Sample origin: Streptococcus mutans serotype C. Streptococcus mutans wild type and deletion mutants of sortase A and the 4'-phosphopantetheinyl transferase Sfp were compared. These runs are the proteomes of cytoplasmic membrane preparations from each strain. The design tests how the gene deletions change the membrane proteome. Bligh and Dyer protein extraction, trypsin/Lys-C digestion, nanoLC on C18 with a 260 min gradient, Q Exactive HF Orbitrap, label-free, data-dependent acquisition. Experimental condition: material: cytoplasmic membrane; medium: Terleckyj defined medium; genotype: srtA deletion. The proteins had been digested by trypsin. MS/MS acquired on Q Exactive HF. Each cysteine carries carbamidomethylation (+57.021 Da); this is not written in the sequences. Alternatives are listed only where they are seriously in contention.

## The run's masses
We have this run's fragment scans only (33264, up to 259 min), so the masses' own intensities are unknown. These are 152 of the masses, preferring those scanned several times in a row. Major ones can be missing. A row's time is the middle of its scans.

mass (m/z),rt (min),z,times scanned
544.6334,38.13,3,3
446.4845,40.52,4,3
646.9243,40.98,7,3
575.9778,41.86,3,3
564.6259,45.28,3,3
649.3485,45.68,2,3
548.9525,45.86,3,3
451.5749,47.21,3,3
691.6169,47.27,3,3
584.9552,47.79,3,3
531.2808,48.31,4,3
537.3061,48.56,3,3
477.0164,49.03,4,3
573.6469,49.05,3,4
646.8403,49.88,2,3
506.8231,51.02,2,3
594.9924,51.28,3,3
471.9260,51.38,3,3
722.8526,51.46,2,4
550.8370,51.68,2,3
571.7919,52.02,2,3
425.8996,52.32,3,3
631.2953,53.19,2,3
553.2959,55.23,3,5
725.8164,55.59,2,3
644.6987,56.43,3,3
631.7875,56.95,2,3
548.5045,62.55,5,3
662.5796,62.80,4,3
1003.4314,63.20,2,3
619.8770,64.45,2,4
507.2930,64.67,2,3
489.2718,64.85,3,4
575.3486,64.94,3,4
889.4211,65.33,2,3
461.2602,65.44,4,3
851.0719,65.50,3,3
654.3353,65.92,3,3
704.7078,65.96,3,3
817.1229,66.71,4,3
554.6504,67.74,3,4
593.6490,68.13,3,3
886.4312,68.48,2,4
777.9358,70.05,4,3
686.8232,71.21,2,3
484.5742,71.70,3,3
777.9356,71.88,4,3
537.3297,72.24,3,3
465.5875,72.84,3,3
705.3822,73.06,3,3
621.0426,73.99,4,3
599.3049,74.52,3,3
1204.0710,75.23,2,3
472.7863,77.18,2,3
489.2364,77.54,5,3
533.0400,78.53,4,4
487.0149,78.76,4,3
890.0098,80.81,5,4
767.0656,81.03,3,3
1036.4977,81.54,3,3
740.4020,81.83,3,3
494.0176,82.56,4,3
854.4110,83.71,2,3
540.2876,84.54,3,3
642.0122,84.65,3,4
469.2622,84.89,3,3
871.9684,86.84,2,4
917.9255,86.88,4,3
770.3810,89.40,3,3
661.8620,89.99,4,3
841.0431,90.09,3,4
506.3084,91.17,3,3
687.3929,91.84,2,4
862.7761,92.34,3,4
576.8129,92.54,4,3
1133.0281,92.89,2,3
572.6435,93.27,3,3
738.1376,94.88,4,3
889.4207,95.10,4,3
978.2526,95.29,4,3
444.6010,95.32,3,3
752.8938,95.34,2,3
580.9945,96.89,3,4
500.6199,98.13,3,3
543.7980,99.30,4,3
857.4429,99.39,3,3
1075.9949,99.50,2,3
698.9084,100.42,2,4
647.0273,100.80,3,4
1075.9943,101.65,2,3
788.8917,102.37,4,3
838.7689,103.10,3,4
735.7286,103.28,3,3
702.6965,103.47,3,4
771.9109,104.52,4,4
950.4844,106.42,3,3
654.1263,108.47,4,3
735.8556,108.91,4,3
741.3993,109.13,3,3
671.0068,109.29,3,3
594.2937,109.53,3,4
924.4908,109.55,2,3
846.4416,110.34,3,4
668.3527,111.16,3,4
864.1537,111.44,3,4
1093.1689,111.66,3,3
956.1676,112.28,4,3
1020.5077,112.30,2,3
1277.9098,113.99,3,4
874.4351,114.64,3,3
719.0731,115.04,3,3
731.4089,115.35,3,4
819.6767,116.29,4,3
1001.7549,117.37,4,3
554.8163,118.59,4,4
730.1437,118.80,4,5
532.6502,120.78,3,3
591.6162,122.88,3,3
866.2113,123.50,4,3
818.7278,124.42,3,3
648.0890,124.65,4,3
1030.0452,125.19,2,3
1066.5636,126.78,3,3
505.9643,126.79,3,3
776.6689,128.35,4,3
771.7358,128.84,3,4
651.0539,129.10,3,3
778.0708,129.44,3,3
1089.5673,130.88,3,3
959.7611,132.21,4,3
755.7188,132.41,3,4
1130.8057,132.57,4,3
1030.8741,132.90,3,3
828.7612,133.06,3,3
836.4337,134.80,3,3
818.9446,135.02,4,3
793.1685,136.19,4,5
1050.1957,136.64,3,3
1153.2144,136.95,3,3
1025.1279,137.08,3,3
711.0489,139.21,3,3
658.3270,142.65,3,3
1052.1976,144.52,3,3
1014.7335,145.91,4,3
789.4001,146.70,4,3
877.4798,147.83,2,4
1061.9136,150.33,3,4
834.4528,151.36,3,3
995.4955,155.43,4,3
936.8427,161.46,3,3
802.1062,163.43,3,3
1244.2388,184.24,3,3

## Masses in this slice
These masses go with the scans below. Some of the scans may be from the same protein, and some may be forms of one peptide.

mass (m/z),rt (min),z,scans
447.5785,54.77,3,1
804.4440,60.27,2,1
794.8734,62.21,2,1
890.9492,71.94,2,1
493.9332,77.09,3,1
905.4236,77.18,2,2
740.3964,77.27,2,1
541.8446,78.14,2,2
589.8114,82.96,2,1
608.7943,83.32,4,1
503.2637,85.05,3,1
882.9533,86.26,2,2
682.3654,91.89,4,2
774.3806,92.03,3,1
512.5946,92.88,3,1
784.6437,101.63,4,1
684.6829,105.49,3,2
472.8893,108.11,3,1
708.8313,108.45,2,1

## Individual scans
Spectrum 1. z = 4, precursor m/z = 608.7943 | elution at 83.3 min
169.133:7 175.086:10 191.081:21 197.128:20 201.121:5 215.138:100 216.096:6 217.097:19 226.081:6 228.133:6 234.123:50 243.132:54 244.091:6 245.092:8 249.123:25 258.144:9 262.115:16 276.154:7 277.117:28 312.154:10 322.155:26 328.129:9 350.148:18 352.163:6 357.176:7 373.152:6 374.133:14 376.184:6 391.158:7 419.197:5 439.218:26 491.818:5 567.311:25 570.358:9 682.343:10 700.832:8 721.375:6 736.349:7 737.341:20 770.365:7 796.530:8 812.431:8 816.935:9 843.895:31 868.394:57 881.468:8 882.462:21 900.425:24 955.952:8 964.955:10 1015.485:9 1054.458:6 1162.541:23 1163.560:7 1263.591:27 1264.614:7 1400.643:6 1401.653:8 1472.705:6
Identified fragments:
| m/z | ion |
|---|---|
| 276.15 | y2 |
| 439.22 | y3 |
| 567.31 | y4 |
| 682.34 | y5 |
| 1015.49 | y7 |
| 1162.54 | y8 |
| 1263.59 | y9 |
| 1400.64 | y10 |
| 700.83 | y10^2 |
| 736.35 | y11^2 |
| 843.90 | y13^2 |
| 900.43 | y14^2 |
| 964.96 | y15^2 |
| 243.13 | b2 |
| 357.18 | b3 |
| 258.14 | y2-H2O |
| 955.95 | y15-H2O^2 |
| 215.14 | a2 |
| 201.12 | int LS |
| 216.10 | int SQ |
| 226.08 | int EN-H2O |
| 234.12 | int NF-CO |
| 244.09 | int EN |
| 249.12 | int TF |
| 262.12 | int NF |
| 277.12 | int FE |
| 391.16 | int ENF |
| 1401.65 | y10 13C |
Peptide call: LENFELSQAHTFFWDKYEK 99%
Protein: Aminopeptidase (pepC, Q8DVL5)

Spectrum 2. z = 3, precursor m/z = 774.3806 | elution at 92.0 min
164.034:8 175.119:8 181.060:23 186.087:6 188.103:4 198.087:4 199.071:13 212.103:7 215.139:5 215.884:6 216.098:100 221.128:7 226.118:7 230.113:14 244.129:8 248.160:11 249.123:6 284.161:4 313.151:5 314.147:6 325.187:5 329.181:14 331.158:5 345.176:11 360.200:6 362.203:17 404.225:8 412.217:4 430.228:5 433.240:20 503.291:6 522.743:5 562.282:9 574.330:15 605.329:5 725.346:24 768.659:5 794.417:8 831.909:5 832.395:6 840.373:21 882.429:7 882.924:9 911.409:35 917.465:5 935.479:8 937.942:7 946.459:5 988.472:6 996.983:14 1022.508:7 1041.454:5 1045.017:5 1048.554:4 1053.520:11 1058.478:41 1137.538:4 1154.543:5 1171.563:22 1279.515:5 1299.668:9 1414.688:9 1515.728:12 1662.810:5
Identified fragments:
| m/z | ion |
|---|---|
| 248.16 | y2 |
| 362.20 | y3 |
| 433.24 | y4 |
| 562.28 | y5 |
| 725.35 | y6 |
| 840.37 | y7 |
| 911.41 | y8 |
| 1058.48 | y9 |
| 1171.56 | y10 |
| 1299.67 | y11 |
| 1414.69 | y12 |
| 1515.73 | y13 |
| 1662.81 | y14 |
| 831.91 | y14^2 |
| 882.43 | y15^2 |
| 946.46 | y16^2 |
| 996.98 | y17^2 |
| 1053.52 | y18^2 |
| 216.10 | b2 |
| 329.18 | b3 |
| 430.23 | b4 |
| 345.18 | y3-NH3 |
| 1041.45 | y9-NH3 |
| 1154.54 | y10-NH3 |
| 937.94 | y16-NH3^2 |
| 988.47 | y17-NH3^2 |
| 1045.02 | y18-NH3^2 |
| 198.09 | b2-H2O |
| 199.07 | b2-NH3 |
| 412.22 | b4-H2O |
| 188.10 | a2 |
| 186.09 | int AN |
| 212.10 | int TQ-H2O |
| 215.14 | int LT |
| 221.13 | int TF-CO |
| 230.11 | int TQ |
| 244.13 | int DK |
| 249.12 | int TF |
| 313.15 | int TQT-H2O |
| 331.16 | int TQT |
| 882.92 | y15^2 13C |
Peptide call: SQLTQTFTDKLFADYEANTK 99%
Protein: Aminopeptidase (pepC, Q8DVL5)

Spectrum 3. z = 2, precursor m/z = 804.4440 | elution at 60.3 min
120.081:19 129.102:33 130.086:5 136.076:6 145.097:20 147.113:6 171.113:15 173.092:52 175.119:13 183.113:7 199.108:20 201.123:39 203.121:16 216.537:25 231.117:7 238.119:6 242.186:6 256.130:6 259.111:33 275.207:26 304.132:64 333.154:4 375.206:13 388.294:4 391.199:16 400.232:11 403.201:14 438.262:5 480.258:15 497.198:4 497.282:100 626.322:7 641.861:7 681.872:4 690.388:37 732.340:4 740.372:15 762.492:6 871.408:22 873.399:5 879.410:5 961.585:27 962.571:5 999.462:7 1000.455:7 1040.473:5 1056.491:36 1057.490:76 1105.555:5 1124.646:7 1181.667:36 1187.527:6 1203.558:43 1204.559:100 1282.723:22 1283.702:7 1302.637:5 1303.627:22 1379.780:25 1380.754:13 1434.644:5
Identified fragments:
| m/z | ion |
|---|---|
| 147.11 | y1 |
| 275.21 | y2 |
| 388.29 | y3 |
| 762.49 | y6 |
| 961.59 | y8 |
| 1124.65 | y9 |
| 1181.67 | y10 |
| 1282.72 | y11 |
| 641.86 | y11^2 |
| 1379.78 | y12 |
| 690.39 | y12^2 |
| 129.10 | y1-H2O |
| 130.09 | y1-NH3 |
| 681.87 | y12-NH3^2 |
| 1203.56 | b11-NH3 |
| 201.12 | a2 |
| 238.12 | int PTG-H2O |
| 256.13 | int PTG |
| 375.21 | int NFL |
| 120.08 | imm F |
| 136.08 | imm Y |
Peptide call: EVPTGYAQNFLIKK 99%
Protein: Large ribosomal subunit protein bL9 (rplI, A0AAX1K1Y9)
Probably mixed in: TAMVFGQMNEPPGAR, 2+, precursor 803.38. Ions: b2 173.09, y1 175.12, b3 304.13, y4 400.23, b4 403.20, y5 497.28, y6 626.32, y7 740.37, y8 871.41, y9 999.46, y10 1056.49

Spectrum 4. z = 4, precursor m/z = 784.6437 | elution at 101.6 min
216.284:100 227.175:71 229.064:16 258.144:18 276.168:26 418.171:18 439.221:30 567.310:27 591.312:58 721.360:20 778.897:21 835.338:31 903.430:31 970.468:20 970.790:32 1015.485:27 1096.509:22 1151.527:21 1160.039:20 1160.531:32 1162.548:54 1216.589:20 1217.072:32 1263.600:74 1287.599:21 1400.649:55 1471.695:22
Compared with scan 1, this peptide measures about 703.40 Da heavier. Recurring here: that scan's y3, y4, y7, y8, y9 and y10.
Identified fragments:
| m/z | ion |
|---|---|
| 439.22 | y3 |
| 567.31 | y4 |
| 1015.49 | y7 |
| 1162.55 | y8 |
| 1263.60 | y9 |
| 1400.65 | y10 |
| 1471.70 | y11 |
| 1160.04 | y18^2 |
| 1216.59 | y19^2 |
| 970.47 | y23^3 |
| 227.18 | b2 |
| 258.14 | y2-H2O |
| 1151.53 | y18-NH3^2 |
| 276.17 | int FK |
| 1160.53 | y18^2 13C |
Peptide call: LISDFKLENFELSQAHTFFWDKYEK 90%
Protein: Aminopeptidase (pepC, Q8DVL5)

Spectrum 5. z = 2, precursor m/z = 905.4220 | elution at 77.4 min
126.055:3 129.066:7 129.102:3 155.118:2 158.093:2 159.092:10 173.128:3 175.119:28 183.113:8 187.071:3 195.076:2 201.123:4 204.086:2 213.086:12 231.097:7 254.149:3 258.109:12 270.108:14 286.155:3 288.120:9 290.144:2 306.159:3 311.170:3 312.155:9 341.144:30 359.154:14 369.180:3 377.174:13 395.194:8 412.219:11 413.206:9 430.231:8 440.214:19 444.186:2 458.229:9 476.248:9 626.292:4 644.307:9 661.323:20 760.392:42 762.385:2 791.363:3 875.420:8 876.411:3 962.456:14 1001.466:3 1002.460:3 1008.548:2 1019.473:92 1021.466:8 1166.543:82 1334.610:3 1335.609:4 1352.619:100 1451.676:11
Identified fragments:
| m/z | ion |
|---|---|
| 175.12 | y1 |
| 290.14 | y2 |
| 377.17 | y3 |
| 476.25 | y4 |
| 661.32 | y6 |
| 760.39 | y7 |
| 875.42 | y8 |
| 962.46 | y9 |
| 1019.47 | y10 |
| 1166.54 | y11 |
| 1352.62 | y12 |
| 1451.68 | y13 |
| 129.07 | b2 |
| 258.11 | b3 |
| 359.15 | b4 |
| 458.23 | b5 |
| 644.31 | b6 |
| 791.36 | b7 |
| 1334.61 | b13 |
| 158.09 | y1-NH3 |
| 1001.47 | y10-H2O |
| 1002.46 | y10-NH3 |
| 1335.61 | y12-NH3 |
| 341.14 | b4-H2O |
| 440.21 | b5-H2O |
| 626.29 | b6-H2O |
| 430.23 | a5 |
| 173.13 | int TV-CO |
| 183.11 | int TV-H2O |
| 187.07 | int GE |
| 201.12 | int TV |
| 213.09 | int ET-H2O |
| 231.10 | int ET |
| 270.11 | int GET-H2O |
| 286.16 | int VW |
| 288.12 | int GET |
| 159.09 | imm W |
Peptide call: AGETVWFGSDVGQVSDR 99%
Protein: Aminopeptidase (pepC, Q8DVL5)

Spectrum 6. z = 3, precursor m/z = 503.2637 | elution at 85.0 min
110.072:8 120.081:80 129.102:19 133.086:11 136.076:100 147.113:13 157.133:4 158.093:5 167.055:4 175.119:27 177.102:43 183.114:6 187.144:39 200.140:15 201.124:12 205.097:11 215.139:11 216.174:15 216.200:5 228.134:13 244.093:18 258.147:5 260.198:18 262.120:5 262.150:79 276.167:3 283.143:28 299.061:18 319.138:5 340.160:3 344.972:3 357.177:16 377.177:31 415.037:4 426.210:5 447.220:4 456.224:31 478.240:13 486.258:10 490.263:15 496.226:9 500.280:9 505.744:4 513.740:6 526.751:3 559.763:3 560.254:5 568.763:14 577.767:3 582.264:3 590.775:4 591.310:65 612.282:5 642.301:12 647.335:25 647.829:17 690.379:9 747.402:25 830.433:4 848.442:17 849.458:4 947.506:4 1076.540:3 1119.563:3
Identified fragments:
| m/z | ion |
|---|---|
| 175.12 | y1 |
| 262.15 | y2 |
| 377.18 | y3 |
| 490.26 | y4 |
| 591.31 | y5 |
| 690.38 | y6 |
| 747.40 | y7 |
| 848.44 | y8 |
| 947.51 | y9 |
| 1076.54 | y10 |
| 205.10 | b2 |
| 319.14 | b3 |
| 158.09 | y1-NH3 |
| 830.43 | y8-H2O |
| 177.10 | a2 |
| 183.11 | int VT-H2O |
| 187.14 | int TL-CO |
| 200.14 | int NL-CO |
| 201.12 | int VT |
| 215.14 | int TL |
| 228.13 | int NL |
| 258.15 | int VTG |
| 262.12 | int FN |
| 357.18 | int NLE |
| 120.08 | imm F |
Peptide call: GFNLEVTGVTLDSR 99%
Protein: Glutathione reductase (gorA, A0AAX1K4L9)

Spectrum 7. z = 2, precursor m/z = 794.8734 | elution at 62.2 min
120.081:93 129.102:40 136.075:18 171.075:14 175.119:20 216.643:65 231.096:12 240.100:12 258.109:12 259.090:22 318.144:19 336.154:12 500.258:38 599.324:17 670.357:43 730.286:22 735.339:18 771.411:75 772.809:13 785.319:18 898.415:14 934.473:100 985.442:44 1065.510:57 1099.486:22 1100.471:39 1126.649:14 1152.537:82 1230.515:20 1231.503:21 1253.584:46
Identified fragments:
| m/z | ion |
|---|---|
| 175.12 | y1 |
| 500.26 | y4 |
| 599.32 | y5 |
| 670.36 | y6 |
| 771.41 | y7 |
| 934.47 | y8 |
| 1065.51 | y9 |
| 1152.54 | y10 |
| 1253.58 | y11 |
| 336.15 | b3 |
| 171.08 | b2-H2O |
| 318.14 | b3-H2O |
| 120.08 | imm F |
| 136.08 | imm Y |
Peptide call: STFTSMYTAVTSHR 99%
Protein: Glutathione reductase (gorA, A0AAX1K4L9)

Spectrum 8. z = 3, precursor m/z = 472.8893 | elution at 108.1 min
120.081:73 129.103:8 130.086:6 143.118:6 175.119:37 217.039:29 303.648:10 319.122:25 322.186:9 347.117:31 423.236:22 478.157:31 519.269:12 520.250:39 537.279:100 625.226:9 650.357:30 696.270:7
Identified fragments:
| m/z | ion |
|---|---|
| 175.12 | y1 |
| 322.19 | y2 |
| 423.24 | y3 |
| 537.28 | y4 |
| 650.36 | y5 |
| 347.12 | b2 |
| 478.16 | b3 |
| 625.23 | b4 |
| 696.27 | b5 |
| 519.27 | y4-H2O |
| 520.25 | y4-NH3 |
| 319.12 | a2 |
| 120.08 | imm F |
Peptide call: CWMFAALNTFR 99%
Protein: Aminopeptidase (pepC, Q8DVL5)

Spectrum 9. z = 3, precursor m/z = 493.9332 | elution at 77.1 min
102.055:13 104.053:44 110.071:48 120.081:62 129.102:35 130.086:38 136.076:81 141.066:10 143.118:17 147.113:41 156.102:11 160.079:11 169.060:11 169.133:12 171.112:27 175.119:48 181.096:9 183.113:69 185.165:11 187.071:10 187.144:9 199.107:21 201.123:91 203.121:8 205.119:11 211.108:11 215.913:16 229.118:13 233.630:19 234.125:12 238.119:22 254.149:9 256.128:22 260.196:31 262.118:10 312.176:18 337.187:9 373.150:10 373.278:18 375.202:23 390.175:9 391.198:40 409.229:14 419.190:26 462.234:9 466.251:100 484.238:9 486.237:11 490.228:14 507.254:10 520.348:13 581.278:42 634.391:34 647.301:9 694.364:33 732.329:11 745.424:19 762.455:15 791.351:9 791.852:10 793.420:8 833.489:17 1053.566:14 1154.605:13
Compared with scan 3, this peptide measures about 128.10 Da lighter. The peaks in common include that scan's y1. Shifted by that mass: scan 3's y3 to 260.20 (y2 here), y6 to 634.39 (y5 here), y8 to 833.49 (y7 here), y10 to 1053.57 (y9 here), y11 to 1154.61 (y10 here).
Identified fragments:
| m/z | ion |
|---|---|
| 147.11 | y1 |
| 260.20 | y2 |
| 373.28 | y3 |
| 187.14 | y3^2 |
| 520.35 | y4 |
| 634.39 | y5 |
| 762.46 | y6 |
| 833.49 | y7 |
| 1053.57 | y9 |
| 1154.61 | y10 |
| 229.12 | b2 |
| 484.24 | b5 |
| 647.30 | b6 |
| 129.10 | y1-H2O |
| 130.09 | y1-NH3 |
| 745.42 | y6-NH3 |
| 211.11 | b2-H2O |
| 102.06 | a1 |
| 201.12 | a2 |
| 238.12 | int PTG-H2O |
| 256.13 | int PTG |
| 375.20 | int NFL |
| 390.18 | int QNF |
| 419.19 | int PTGY |
| 490.23 | int PTGYA |
| 120.08 | imm F |
| 136.08 | imm Y |
Peptide call: EVPTGYAQNFLIK 99%
Protein: Large ribosomal subunit protein bL9 (rplI, A0AAX1K1Y9)

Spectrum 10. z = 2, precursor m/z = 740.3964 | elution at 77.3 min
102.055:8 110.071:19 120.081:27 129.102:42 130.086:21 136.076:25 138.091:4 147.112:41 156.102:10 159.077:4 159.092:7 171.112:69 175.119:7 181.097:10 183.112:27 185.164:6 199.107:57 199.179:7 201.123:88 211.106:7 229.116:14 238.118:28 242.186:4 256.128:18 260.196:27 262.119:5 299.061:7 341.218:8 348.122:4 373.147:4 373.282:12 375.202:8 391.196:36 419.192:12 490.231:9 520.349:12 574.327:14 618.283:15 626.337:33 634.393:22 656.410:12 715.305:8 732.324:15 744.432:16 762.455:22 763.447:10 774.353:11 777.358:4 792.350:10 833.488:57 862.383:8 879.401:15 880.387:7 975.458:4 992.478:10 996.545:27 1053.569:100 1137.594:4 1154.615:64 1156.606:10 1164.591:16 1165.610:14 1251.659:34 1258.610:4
The same neutral mass as scan 9, in a different charge state and at about the same time. The peaks in common include scan 9's y2, y3, y4, y5, y6, y7, y9 and y10.
Identified fragments:
| m/z | ion |
|---|---|
| 147.11 | y1 |
| 260.20 | y2 |
| 373.28 | y3 |
| 520.35 | y4 |
| 634.39 | y5 |
| 762.46 | y6 |
| 833.49 | y7 |
| 996.55 | y8 |
| 1053.57 | y9 |
| 1154.62 | y10 |
| 1251.66 | y11 |
| 626.34 | y11^2 |
| 229.12 | b2 |
| 129.10 | y1-H2O |
| 130.09 | y1-NH3 |
| 242.19 | y2-H2O |
| 1137.59 | y10-NH3 |
| 211.11 | b2-H2O |
| 102.06 | a1 |
| 201.12 | a2 |
| 159.08 | int TG |
| 171.11 | int PT-CO |
| 181.10 | int PT-H2O |
| 199.11 | int PT |
| 238.12 | int PTG-H2O |
| 256.13 | int PTG |
| 262.12 | int NF |
| 375.20 | int NFL |
| 419.19 | int PTGY |
| 490.23 | int PTGYA |
| 618.28 | int PTGYAQ |
| 120.08 | imm F |
| 136.08 | imm Y |
Peptide call: EVPTGYAQNFLIK 99%
Protein: Large ribosomal subunit protein bL9 (rplI, A0AAX1K1Y9)

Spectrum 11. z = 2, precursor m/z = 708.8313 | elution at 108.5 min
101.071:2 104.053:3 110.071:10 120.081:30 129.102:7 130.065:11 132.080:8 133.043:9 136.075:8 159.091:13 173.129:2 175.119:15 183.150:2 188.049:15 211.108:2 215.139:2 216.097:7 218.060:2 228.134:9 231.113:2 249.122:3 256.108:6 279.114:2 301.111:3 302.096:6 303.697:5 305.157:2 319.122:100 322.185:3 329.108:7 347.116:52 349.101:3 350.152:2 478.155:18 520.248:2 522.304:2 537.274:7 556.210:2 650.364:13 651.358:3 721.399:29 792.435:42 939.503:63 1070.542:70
The same neutral mass as scan 8, in a different charge state and at about the same time. The peaks in common include that scan's b2, b3, y1, y2, y4 and y5.
Identified fragments:
| m/z | ion |
|---|---|
| 175.12 | y1 |
| 322.19 | y2 |
| 537.27 | y4 |
| 650.36 | y5 |
| 721.40 | y6 |
| 792.44 | y7 |
| 939.50 | y8 |
| 1070.54 | y9 |
| 347.12 | b2 |
| 478.16 | b3 |
| 305.16 | y2-NH3 |
| 520.25 | y4-NH3 |
| 329.11 | b2-H2O |
| 133.04 | a1 |
| 319.12 | a2 |
| 216.10 | int NT |
| 228.13 | int LN |
| 231.11 | int TF-H2O |
| 249.12 | int TF |
| 279.11 | int MF |
| 350.15 | int MFA |
| 104.05 | imm M |
| 120.08 | imm F |
| 159.09 | imm W |
Peptide call: CWMFAALNTFR 99%
Protein: Aminopeptidase (pepC, Q8DVL5)

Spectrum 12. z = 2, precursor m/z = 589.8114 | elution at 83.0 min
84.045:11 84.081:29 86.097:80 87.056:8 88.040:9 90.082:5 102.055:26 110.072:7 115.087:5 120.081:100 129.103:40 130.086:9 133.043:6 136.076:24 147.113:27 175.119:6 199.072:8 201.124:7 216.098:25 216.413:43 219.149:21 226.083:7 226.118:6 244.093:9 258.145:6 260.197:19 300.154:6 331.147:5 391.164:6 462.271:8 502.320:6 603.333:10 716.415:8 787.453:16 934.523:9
Identified fragments:
| m/z | ion |
|---|---|
| 147.11 | y1 |
| 260.20 | y2 |
| 603.33 | y5 |
| 716.42 | y6 |
| 787.45 | y7 |
| 934.52 | y8 |
| 244.09 | b2 |
| 391.16 | b3 |
| 129.10 | y1-H2O |
| 130.09 | y1-NH3 |
| 226.08 | b2-H2O |
| 87.06 | a1 |
| 216.10 | a2 |
| 300.15 | int ALD |
| 84.05 | imm E-H2O |
| 84.08 | imm K-NH3 |
| 86.10 | imm L/I |
| 88.04 | imm D |
| 102.06 | imm E |
| 120.08 | imm F |
Peptide call: NEFALDIDLK with an M+1 precursor 99%
Protein: ABC transporter ATP-binding protein (IGS65_006535, A0AAX1K1R1)

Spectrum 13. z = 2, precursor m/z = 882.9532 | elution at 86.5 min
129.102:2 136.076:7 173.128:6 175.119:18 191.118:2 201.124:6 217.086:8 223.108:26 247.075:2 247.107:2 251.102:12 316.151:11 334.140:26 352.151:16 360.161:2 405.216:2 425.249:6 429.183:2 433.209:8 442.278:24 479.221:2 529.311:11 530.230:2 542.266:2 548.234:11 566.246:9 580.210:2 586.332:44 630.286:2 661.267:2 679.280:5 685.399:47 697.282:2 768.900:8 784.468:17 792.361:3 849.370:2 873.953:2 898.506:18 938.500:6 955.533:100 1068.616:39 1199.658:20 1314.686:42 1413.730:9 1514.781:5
Identified fragments:
| m/z | ion |
|---|---|
| 175.12 | y1 |
| 442.28 | y4 |
| 529.31 | y5 |
| 586.33 | y6 |
| 685.40 | y7 |
| 784.47 | y8 |
| 898.51 | y9 |
| 955.53 | y10 |
| 1068.62 | y11 |
| 1199.66 | y12 |
| 1314.69 | y13 |
| 251.10 | b2 |
| 352.15 | b3 |
| 566.25 | b5 |
| 697.28 | b6 |
| 425.25 | y4-NH3 |
| 938.50 | y10-NH3 |
| 334.14 | b3-H2O |
| 433.21 | b4-H2O |
| 548.23 | b5-H2O |
| 679.28 | b6-H2O |
| 792.36 | b7-H2O |
| 223.11 | a2 |
| 873.95 | prec-H2O^2 |
| 173.13 | int TV-CO |
| 201.12 | int TV |
| 247.08 | int DM |
| 316.15 | int TVD |
| 360.16 | int DML |
| 136.08 | imm Y |
Peptide call: SYTVDMLGNVVGSPAVR 99%
Protein: Aminopeptidase (pepC, Q8DVL5)

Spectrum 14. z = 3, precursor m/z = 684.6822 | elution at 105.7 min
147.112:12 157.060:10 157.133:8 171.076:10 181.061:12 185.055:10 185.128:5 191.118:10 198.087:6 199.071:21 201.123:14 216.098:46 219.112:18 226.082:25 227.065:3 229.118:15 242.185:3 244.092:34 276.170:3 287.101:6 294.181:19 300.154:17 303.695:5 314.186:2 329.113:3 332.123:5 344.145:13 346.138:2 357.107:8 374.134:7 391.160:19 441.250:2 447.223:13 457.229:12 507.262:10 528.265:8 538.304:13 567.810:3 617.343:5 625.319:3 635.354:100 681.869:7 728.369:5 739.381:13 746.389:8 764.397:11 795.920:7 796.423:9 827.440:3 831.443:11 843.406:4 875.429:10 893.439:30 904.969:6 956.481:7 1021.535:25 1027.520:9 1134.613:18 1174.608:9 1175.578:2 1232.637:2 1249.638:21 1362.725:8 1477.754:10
Identified fragments:
| m/z | ion |
|---|---|
| 147.11 | y1 |
| 294.18 | y2 |
| 441.25 | y3 |
| 538.30 | y4 |
| 635.35 | y5 |
| 764.40 | y6 |
| 893.44 | y7 |
| 447.22 | y7^2 |
| 1021.54 | y8 |
| 1134.61 | y9 |
| 567.81 | y9^2 |
| 1249.64 | y10 |
| 625.32 | y10^2 |
| 1362.73 | y11 |
| 681.87 | y11^2 |
| 1477.75 | y12 |
| 739.38 | y12^2 |
| 795.92 | y13^2 |
| 831.44 | y14^2 |
| 904.97 | y15^2 |
| 244.09 | b2 |
| 391.16 | b3 |
| 276.17 | y2-H2O |
| 746.39 | y6-H2O |
| 875.43 | y7-H2O |
| 226.08 | b2-H2O |
| 227.07 | b2-NH3 |
| 374.13 | b3-NH3 |
| 216.10 | a2 |
| 157.13 | int AL-CO |
| 185.13 | int AL |
| 191.12 | int FA-CO |
| 201.12 | int LD-CO |
| 219.11 | int FA |
| 229.12 | int LD |
| 242.19 | int LK |
| 300.15 | int ALD |
| 344.15 | int DID |
| 457.23 | int LDID |
| 796.42 | y13^2 13C |
Peptide call: NEFALDIDLKEEPPFFK 99%
Protein: ABC transporter ATP-binding protein (IGS65_006535, A0AAX1K1R1)

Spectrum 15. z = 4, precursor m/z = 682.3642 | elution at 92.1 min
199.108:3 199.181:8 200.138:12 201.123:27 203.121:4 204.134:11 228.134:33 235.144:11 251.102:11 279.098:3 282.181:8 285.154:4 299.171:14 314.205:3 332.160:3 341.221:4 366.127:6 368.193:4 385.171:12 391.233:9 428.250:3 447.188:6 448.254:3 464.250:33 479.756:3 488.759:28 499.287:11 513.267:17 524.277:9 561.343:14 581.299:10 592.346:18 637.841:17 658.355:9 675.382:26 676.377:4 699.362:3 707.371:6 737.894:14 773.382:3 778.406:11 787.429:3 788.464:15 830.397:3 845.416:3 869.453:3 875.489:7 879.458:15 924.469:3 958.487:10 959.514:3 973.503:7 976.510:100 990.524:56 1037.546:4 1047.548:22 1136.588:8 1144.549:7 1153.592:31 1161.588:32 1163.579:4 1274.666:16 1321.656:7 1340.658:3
Identified fragments:
| m/z | ion |
|---|---|
| 204.13 | y2 |
| 464.25 | y4 |
| 592.35 | y5 |
| 707.37 | y6 |
| 778.41 | y7 |
| 879.46 | y8 |
| 976.51 | y9 |
| 488.76 | y9^2 |
| 1047.55 | y10 |
| 524.28 | y10^2 |
| 1161.59 | y11 |
| 581.30 | y11^2 |
| 1274.67 | y12 |
| 637.84 | y12^2 |
| 737.89 | y14^2 |
| 787.43 | y15^2 |
| 391.23 | b3 |
| 448.25 | b4 |
| 561.34 | b5 |
| 675.38 | b6 |
| 788.46 | b7 |
| 990.52 | b9 |
| 1153.59 | b10 |
| 479.76 | y9-H2O^2 |
| 658.36 | b6-NH3 |
| 973.50 | b9-NH3 |
| 199.11 | int PT |
| 200.14 | int LN-CO |
| 201.12 | int LS |
| 228.13 | int LN |
| 251.10 | int DY-CO |
| 279.10 | int DY |
| 285.15 | int GLN |
| 299.17 | int INA |
| 314.21 | int SII |
| 341.22 | int LNL |
| 366.13 | int SDY |
| 385.17 | int PTAD |
| 428.25 | int LNLS |
| 513.27 | int PTADK |
Peptide call: KYVGLNLSDYVSIINAPTADKPYGK 99%
Protein: Aminopeptidase (pepC, Q8DVL5)

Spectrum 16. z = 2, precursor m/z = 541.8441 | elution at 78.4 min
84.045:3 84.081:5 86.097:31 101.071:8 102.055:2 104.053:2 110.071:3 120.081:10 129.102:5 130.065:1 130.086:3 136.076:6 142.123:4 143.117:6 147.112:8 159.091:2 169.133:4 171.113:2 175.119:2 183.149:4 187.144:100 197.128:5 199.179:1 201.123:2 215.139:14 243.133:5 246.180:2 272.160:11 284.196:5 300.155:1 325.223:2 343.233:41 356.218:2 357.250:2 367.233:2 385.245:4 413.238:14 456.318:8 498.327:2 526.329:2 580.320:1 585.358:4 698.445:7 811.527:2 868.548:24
Identified fragments:
| m/z | ion |
|---|---|
| 147.11 | y1 |
| 246.18 | y2 |
| 343.23 | y3 |
| 456.32 | y4 |
| 585.36 | y5 |
| 698.45 | y6 |
| 811.53 | y7 |
| 868.55 | y8 |
| 215.14 | b2 |
| 272.16 | b3 |
| 385.25 | b4 |
| 498.33 | b5 |
| 129.10 | y1-H2O |
| 130.09 | y1-NH3 |
| 325.22 | y3-H2O |
| 197.13 | b2-H2O |
| 367.23 | b4-H2O |
| 187.14 | a2 |
| 357.25 | a4 |
| 143.12 | int IG-CO |
| 171.11 | int IG |
| 243.13 | int IE |
| 284.20 | int IGL |
| 356.22 | int LIE |
| 413.24 | int GLIE |
| 84.05 | imm E-H2O |
| 84.08 | imm K-NH3 |
| 86.10 | imm L/I |
| 102.06 | imm E |
Peptide call: TIGLIEIPVK 99%
Protein: Large ribosomal subunit protein bL9 (rplI, A0AAX1K1Y9)

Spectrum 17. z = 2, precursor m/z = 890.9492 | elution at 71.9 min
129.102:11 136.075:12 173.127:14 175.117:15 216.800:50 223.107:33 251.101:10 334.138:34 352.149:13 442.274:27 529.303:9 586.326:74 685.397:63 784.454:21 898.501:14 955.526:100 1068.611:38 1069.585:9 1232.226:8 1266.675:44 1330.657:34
Relative to scan 13, this peptide measures about 15.99 Da heavier. Recurring here: that scan's y4, y5, y6, y7, y8, y9, y10 and y11. Moved by the same mass: scan 13's y13 to 1330.66.
Identified fragments:
| m/z | ion |
|---|---|
| 175.12 | y1 |
| 442.27 | y4 |
| 529.30 | y5 |
| 586.33 | y6 |
| 685.40 | y7 |
| 784.45 | y8 |
| 898.50 | y9 |
| 955.53 | y10 |
| 1068.61 | y11 |
| 1330.66 | y13 |
| 251.10 | b2 |
| 352.15 | b3 |
| 1266.68 | y13-CH4SO |
| 334.14 | b3-H2O |
| 223.11 | a2 |
| 136.08 | imm Y |
Peptide call: SYTVDM[+15.9949]LGNVVGSPAVR 99%
Protein: Aminopeptidase (pepC, Q8DVL5)

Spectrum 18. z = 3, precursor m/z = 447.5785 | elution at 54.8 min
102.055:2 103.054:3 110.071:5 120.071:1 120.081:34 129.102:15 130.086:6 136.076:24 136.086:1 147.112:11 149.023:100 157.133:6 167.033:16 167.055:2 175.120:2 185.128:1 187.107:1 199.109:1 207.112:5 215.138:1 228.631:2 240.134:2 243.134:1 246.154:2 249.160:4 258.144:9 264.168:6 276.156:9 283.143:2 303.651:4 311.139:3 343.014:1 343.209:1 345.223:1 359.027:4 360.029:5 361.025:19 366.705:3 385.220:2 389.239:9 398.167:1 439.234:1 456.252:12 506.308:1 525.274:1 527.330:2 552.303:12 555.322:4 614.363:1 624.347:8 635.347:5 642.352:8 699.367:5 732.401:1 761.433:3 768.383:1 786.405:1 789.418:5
Identified fragments:
| m/z | ion |
|---|---|
| 147.11 | y1 |
| 276.16 | y2 |
| 389.24 | y3 |
| 552.30 | y4 |
| 699.37 | y5 |
| 786.41 | y6 |
| 635.35 | y10^2 |
| 185.13 | b2 |
| 456.25 | b4 |
| 228.63 | b4^2 |
| 555.32 | b5 |
| 642.35 | b6 |
| 789.42 | b7 |
| 129.10 | y1-H2O |
| 130.09 | y1-NH3 |
| 258.14 | y2-H2O |
| 768.38 | y6-H2O |
| 439.23 | b4-NH3 |
| 624.35 | b6-H2O |
| 157.13 | a2 |
| 527.33 | a5 |
| 614.36 | a6 |
| 761.43 | a7 |
| 187.11 | int VS |
| 215.14 | int LE-CO |
| 243.13 | int LE |
| 283.14 | int FY-CO |
| 311.14 | int FY |
| 385.22 | int IRD |
| 398.17 | int SFY |
| 102.06 | imm E |
| 120.08 | imm F |
| 136.08 | imm Y |
Peptide call: AIRDVSFYLEK 99%
Protein: ABC transporter ATP-binding protein (IGS65_006535, A0AAX1K1R1)

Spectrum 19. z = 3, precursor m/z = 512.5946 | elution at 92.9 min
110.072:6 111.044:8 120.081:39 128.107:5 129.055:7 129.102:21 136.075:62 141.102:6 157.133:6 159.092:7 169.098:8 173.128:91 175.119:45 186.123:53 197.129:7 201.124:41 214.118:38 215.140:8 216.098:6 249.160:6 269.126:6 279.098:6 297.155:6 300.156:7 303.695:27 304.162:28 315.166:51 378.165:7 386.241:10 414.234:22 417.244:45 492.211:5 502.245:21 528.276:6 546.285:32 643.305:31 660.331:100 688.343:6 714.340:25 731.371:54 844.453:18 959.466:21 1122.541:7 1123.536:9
Identified fragments:
| m/z | ion |
|---|---|
| 175.12 | y1 |
| 304.16 | y2 |
| 417.24 | y3 |
| 546.29 | y4 |
| 660.33 | y5 |
| 731.37 | y6 |
| 844.45 | y7 |
| 959.47 | y8 |
| 1122.54 | y9 |
| 201.12 | b2 |
| 315.17 | b3 |
| 414.23 | b4 |
| 528.28 | y4-H2O |
| 643.31 | y5-NH3 |
| 714.34 | y6-NH3 |
| 297.16 | b3-H2O |
| 173.13 | a2 |
| 386.24 | a4 |
| 186.12 | int VN-CO |
| 214.12 | int VN |
| 279.10 | int YD |
| 300.16 | int DLA |
| 378.17 | int VYD |
| 492.21 | int NVYD |
| 136.08 | imm Y |
| 1123.54 | y9 13C |
Peptide call: TVNVYDLANELER 99%
Protein: UPF0342 protein SMU_782 (SMU_782, Q8DUV9)

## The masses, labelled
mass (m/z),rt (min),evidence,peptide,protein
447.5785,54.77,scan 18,AIRDVSFYLEK,ABC transporter ATP-binding protein (A0AAX1K1R1)
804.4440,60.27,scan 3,EVPTGYAQNFLIKK,rplI
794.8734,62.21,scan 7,STFTSMYTAVTSHR,gorA
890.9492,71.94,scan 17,SYTVDM[+15.9949]LGNVVGSPAVR,pepC
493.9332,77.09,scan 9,EVPTGYAQNFLIK,rplI
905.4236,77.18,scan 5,AGETVWFGSDVGQVSDR,pepC
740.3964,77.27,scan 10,EVPTGYAQNFLIK,rplI
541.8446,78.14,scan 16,TIGLIEIPVK,rplI
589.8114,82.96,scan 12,NEFALDIDLK with an M+1 precursor,ABC transporter ATP-binding protein (A0AAX1K1R1)
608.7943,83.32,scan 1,LENFELSQAHTFFWDKYEK,pepC
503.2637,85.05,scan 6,GFNLEVTGVTLDSR,gorA
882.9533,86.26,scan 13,SYTVDMLGNVVGSPAVR,pepC
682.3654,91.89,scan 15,KYVGLNLSDYVSIINAPTADKPYGK,pepC
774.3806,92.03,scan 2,SQLTQTFTDKLFADYEANTK,pepC
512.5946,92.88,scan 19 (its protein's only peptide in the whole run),TVNVYDLANELER,SMU_782 (rests on one peptide)
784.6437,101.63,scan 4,LISDFKLENFELSQAHTFFWDKYEK,pepC
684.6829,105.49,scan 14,NEFALDIDLKEEPPFFK,ABC transporter ATP-binding protein (A0AAX1K1R1)
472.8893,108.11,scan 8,CWMFAALNTFR,pepC
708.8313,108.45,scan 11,CWMFAALNTFR,pepC

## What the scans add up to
- Scans 1, 2, 4, 5, 8, 11, 13, 15 and 17: 7 peptides of Aminopeptidase (pepC, Q8DVL5). These scans cover residues 2-21, 69-79, 82-106, 250-291 and 310-326 of its 444 residues.
- Scans 3, 9, 10 and 16: 3 peptides of Large ribosomal subunit protein bL9 (rplI, A0AAX1K1Y9). These scans cover residues 20-33 and 125-134 of its 150 residues.
- Scans 6 and 7: 2 peptides of Glutathione reductase (gorA, A0AAX1K4L9). These scans cover residues 269-282 and 373-386 of its 450 residues.
- Scans 12, 14 and 18: 3 peptides of ABC transporter ATP-binding protein (IGS65_006535, A0AAX1K1R1). These scans cover residues 25-35 and 292-308 of its 350 residues.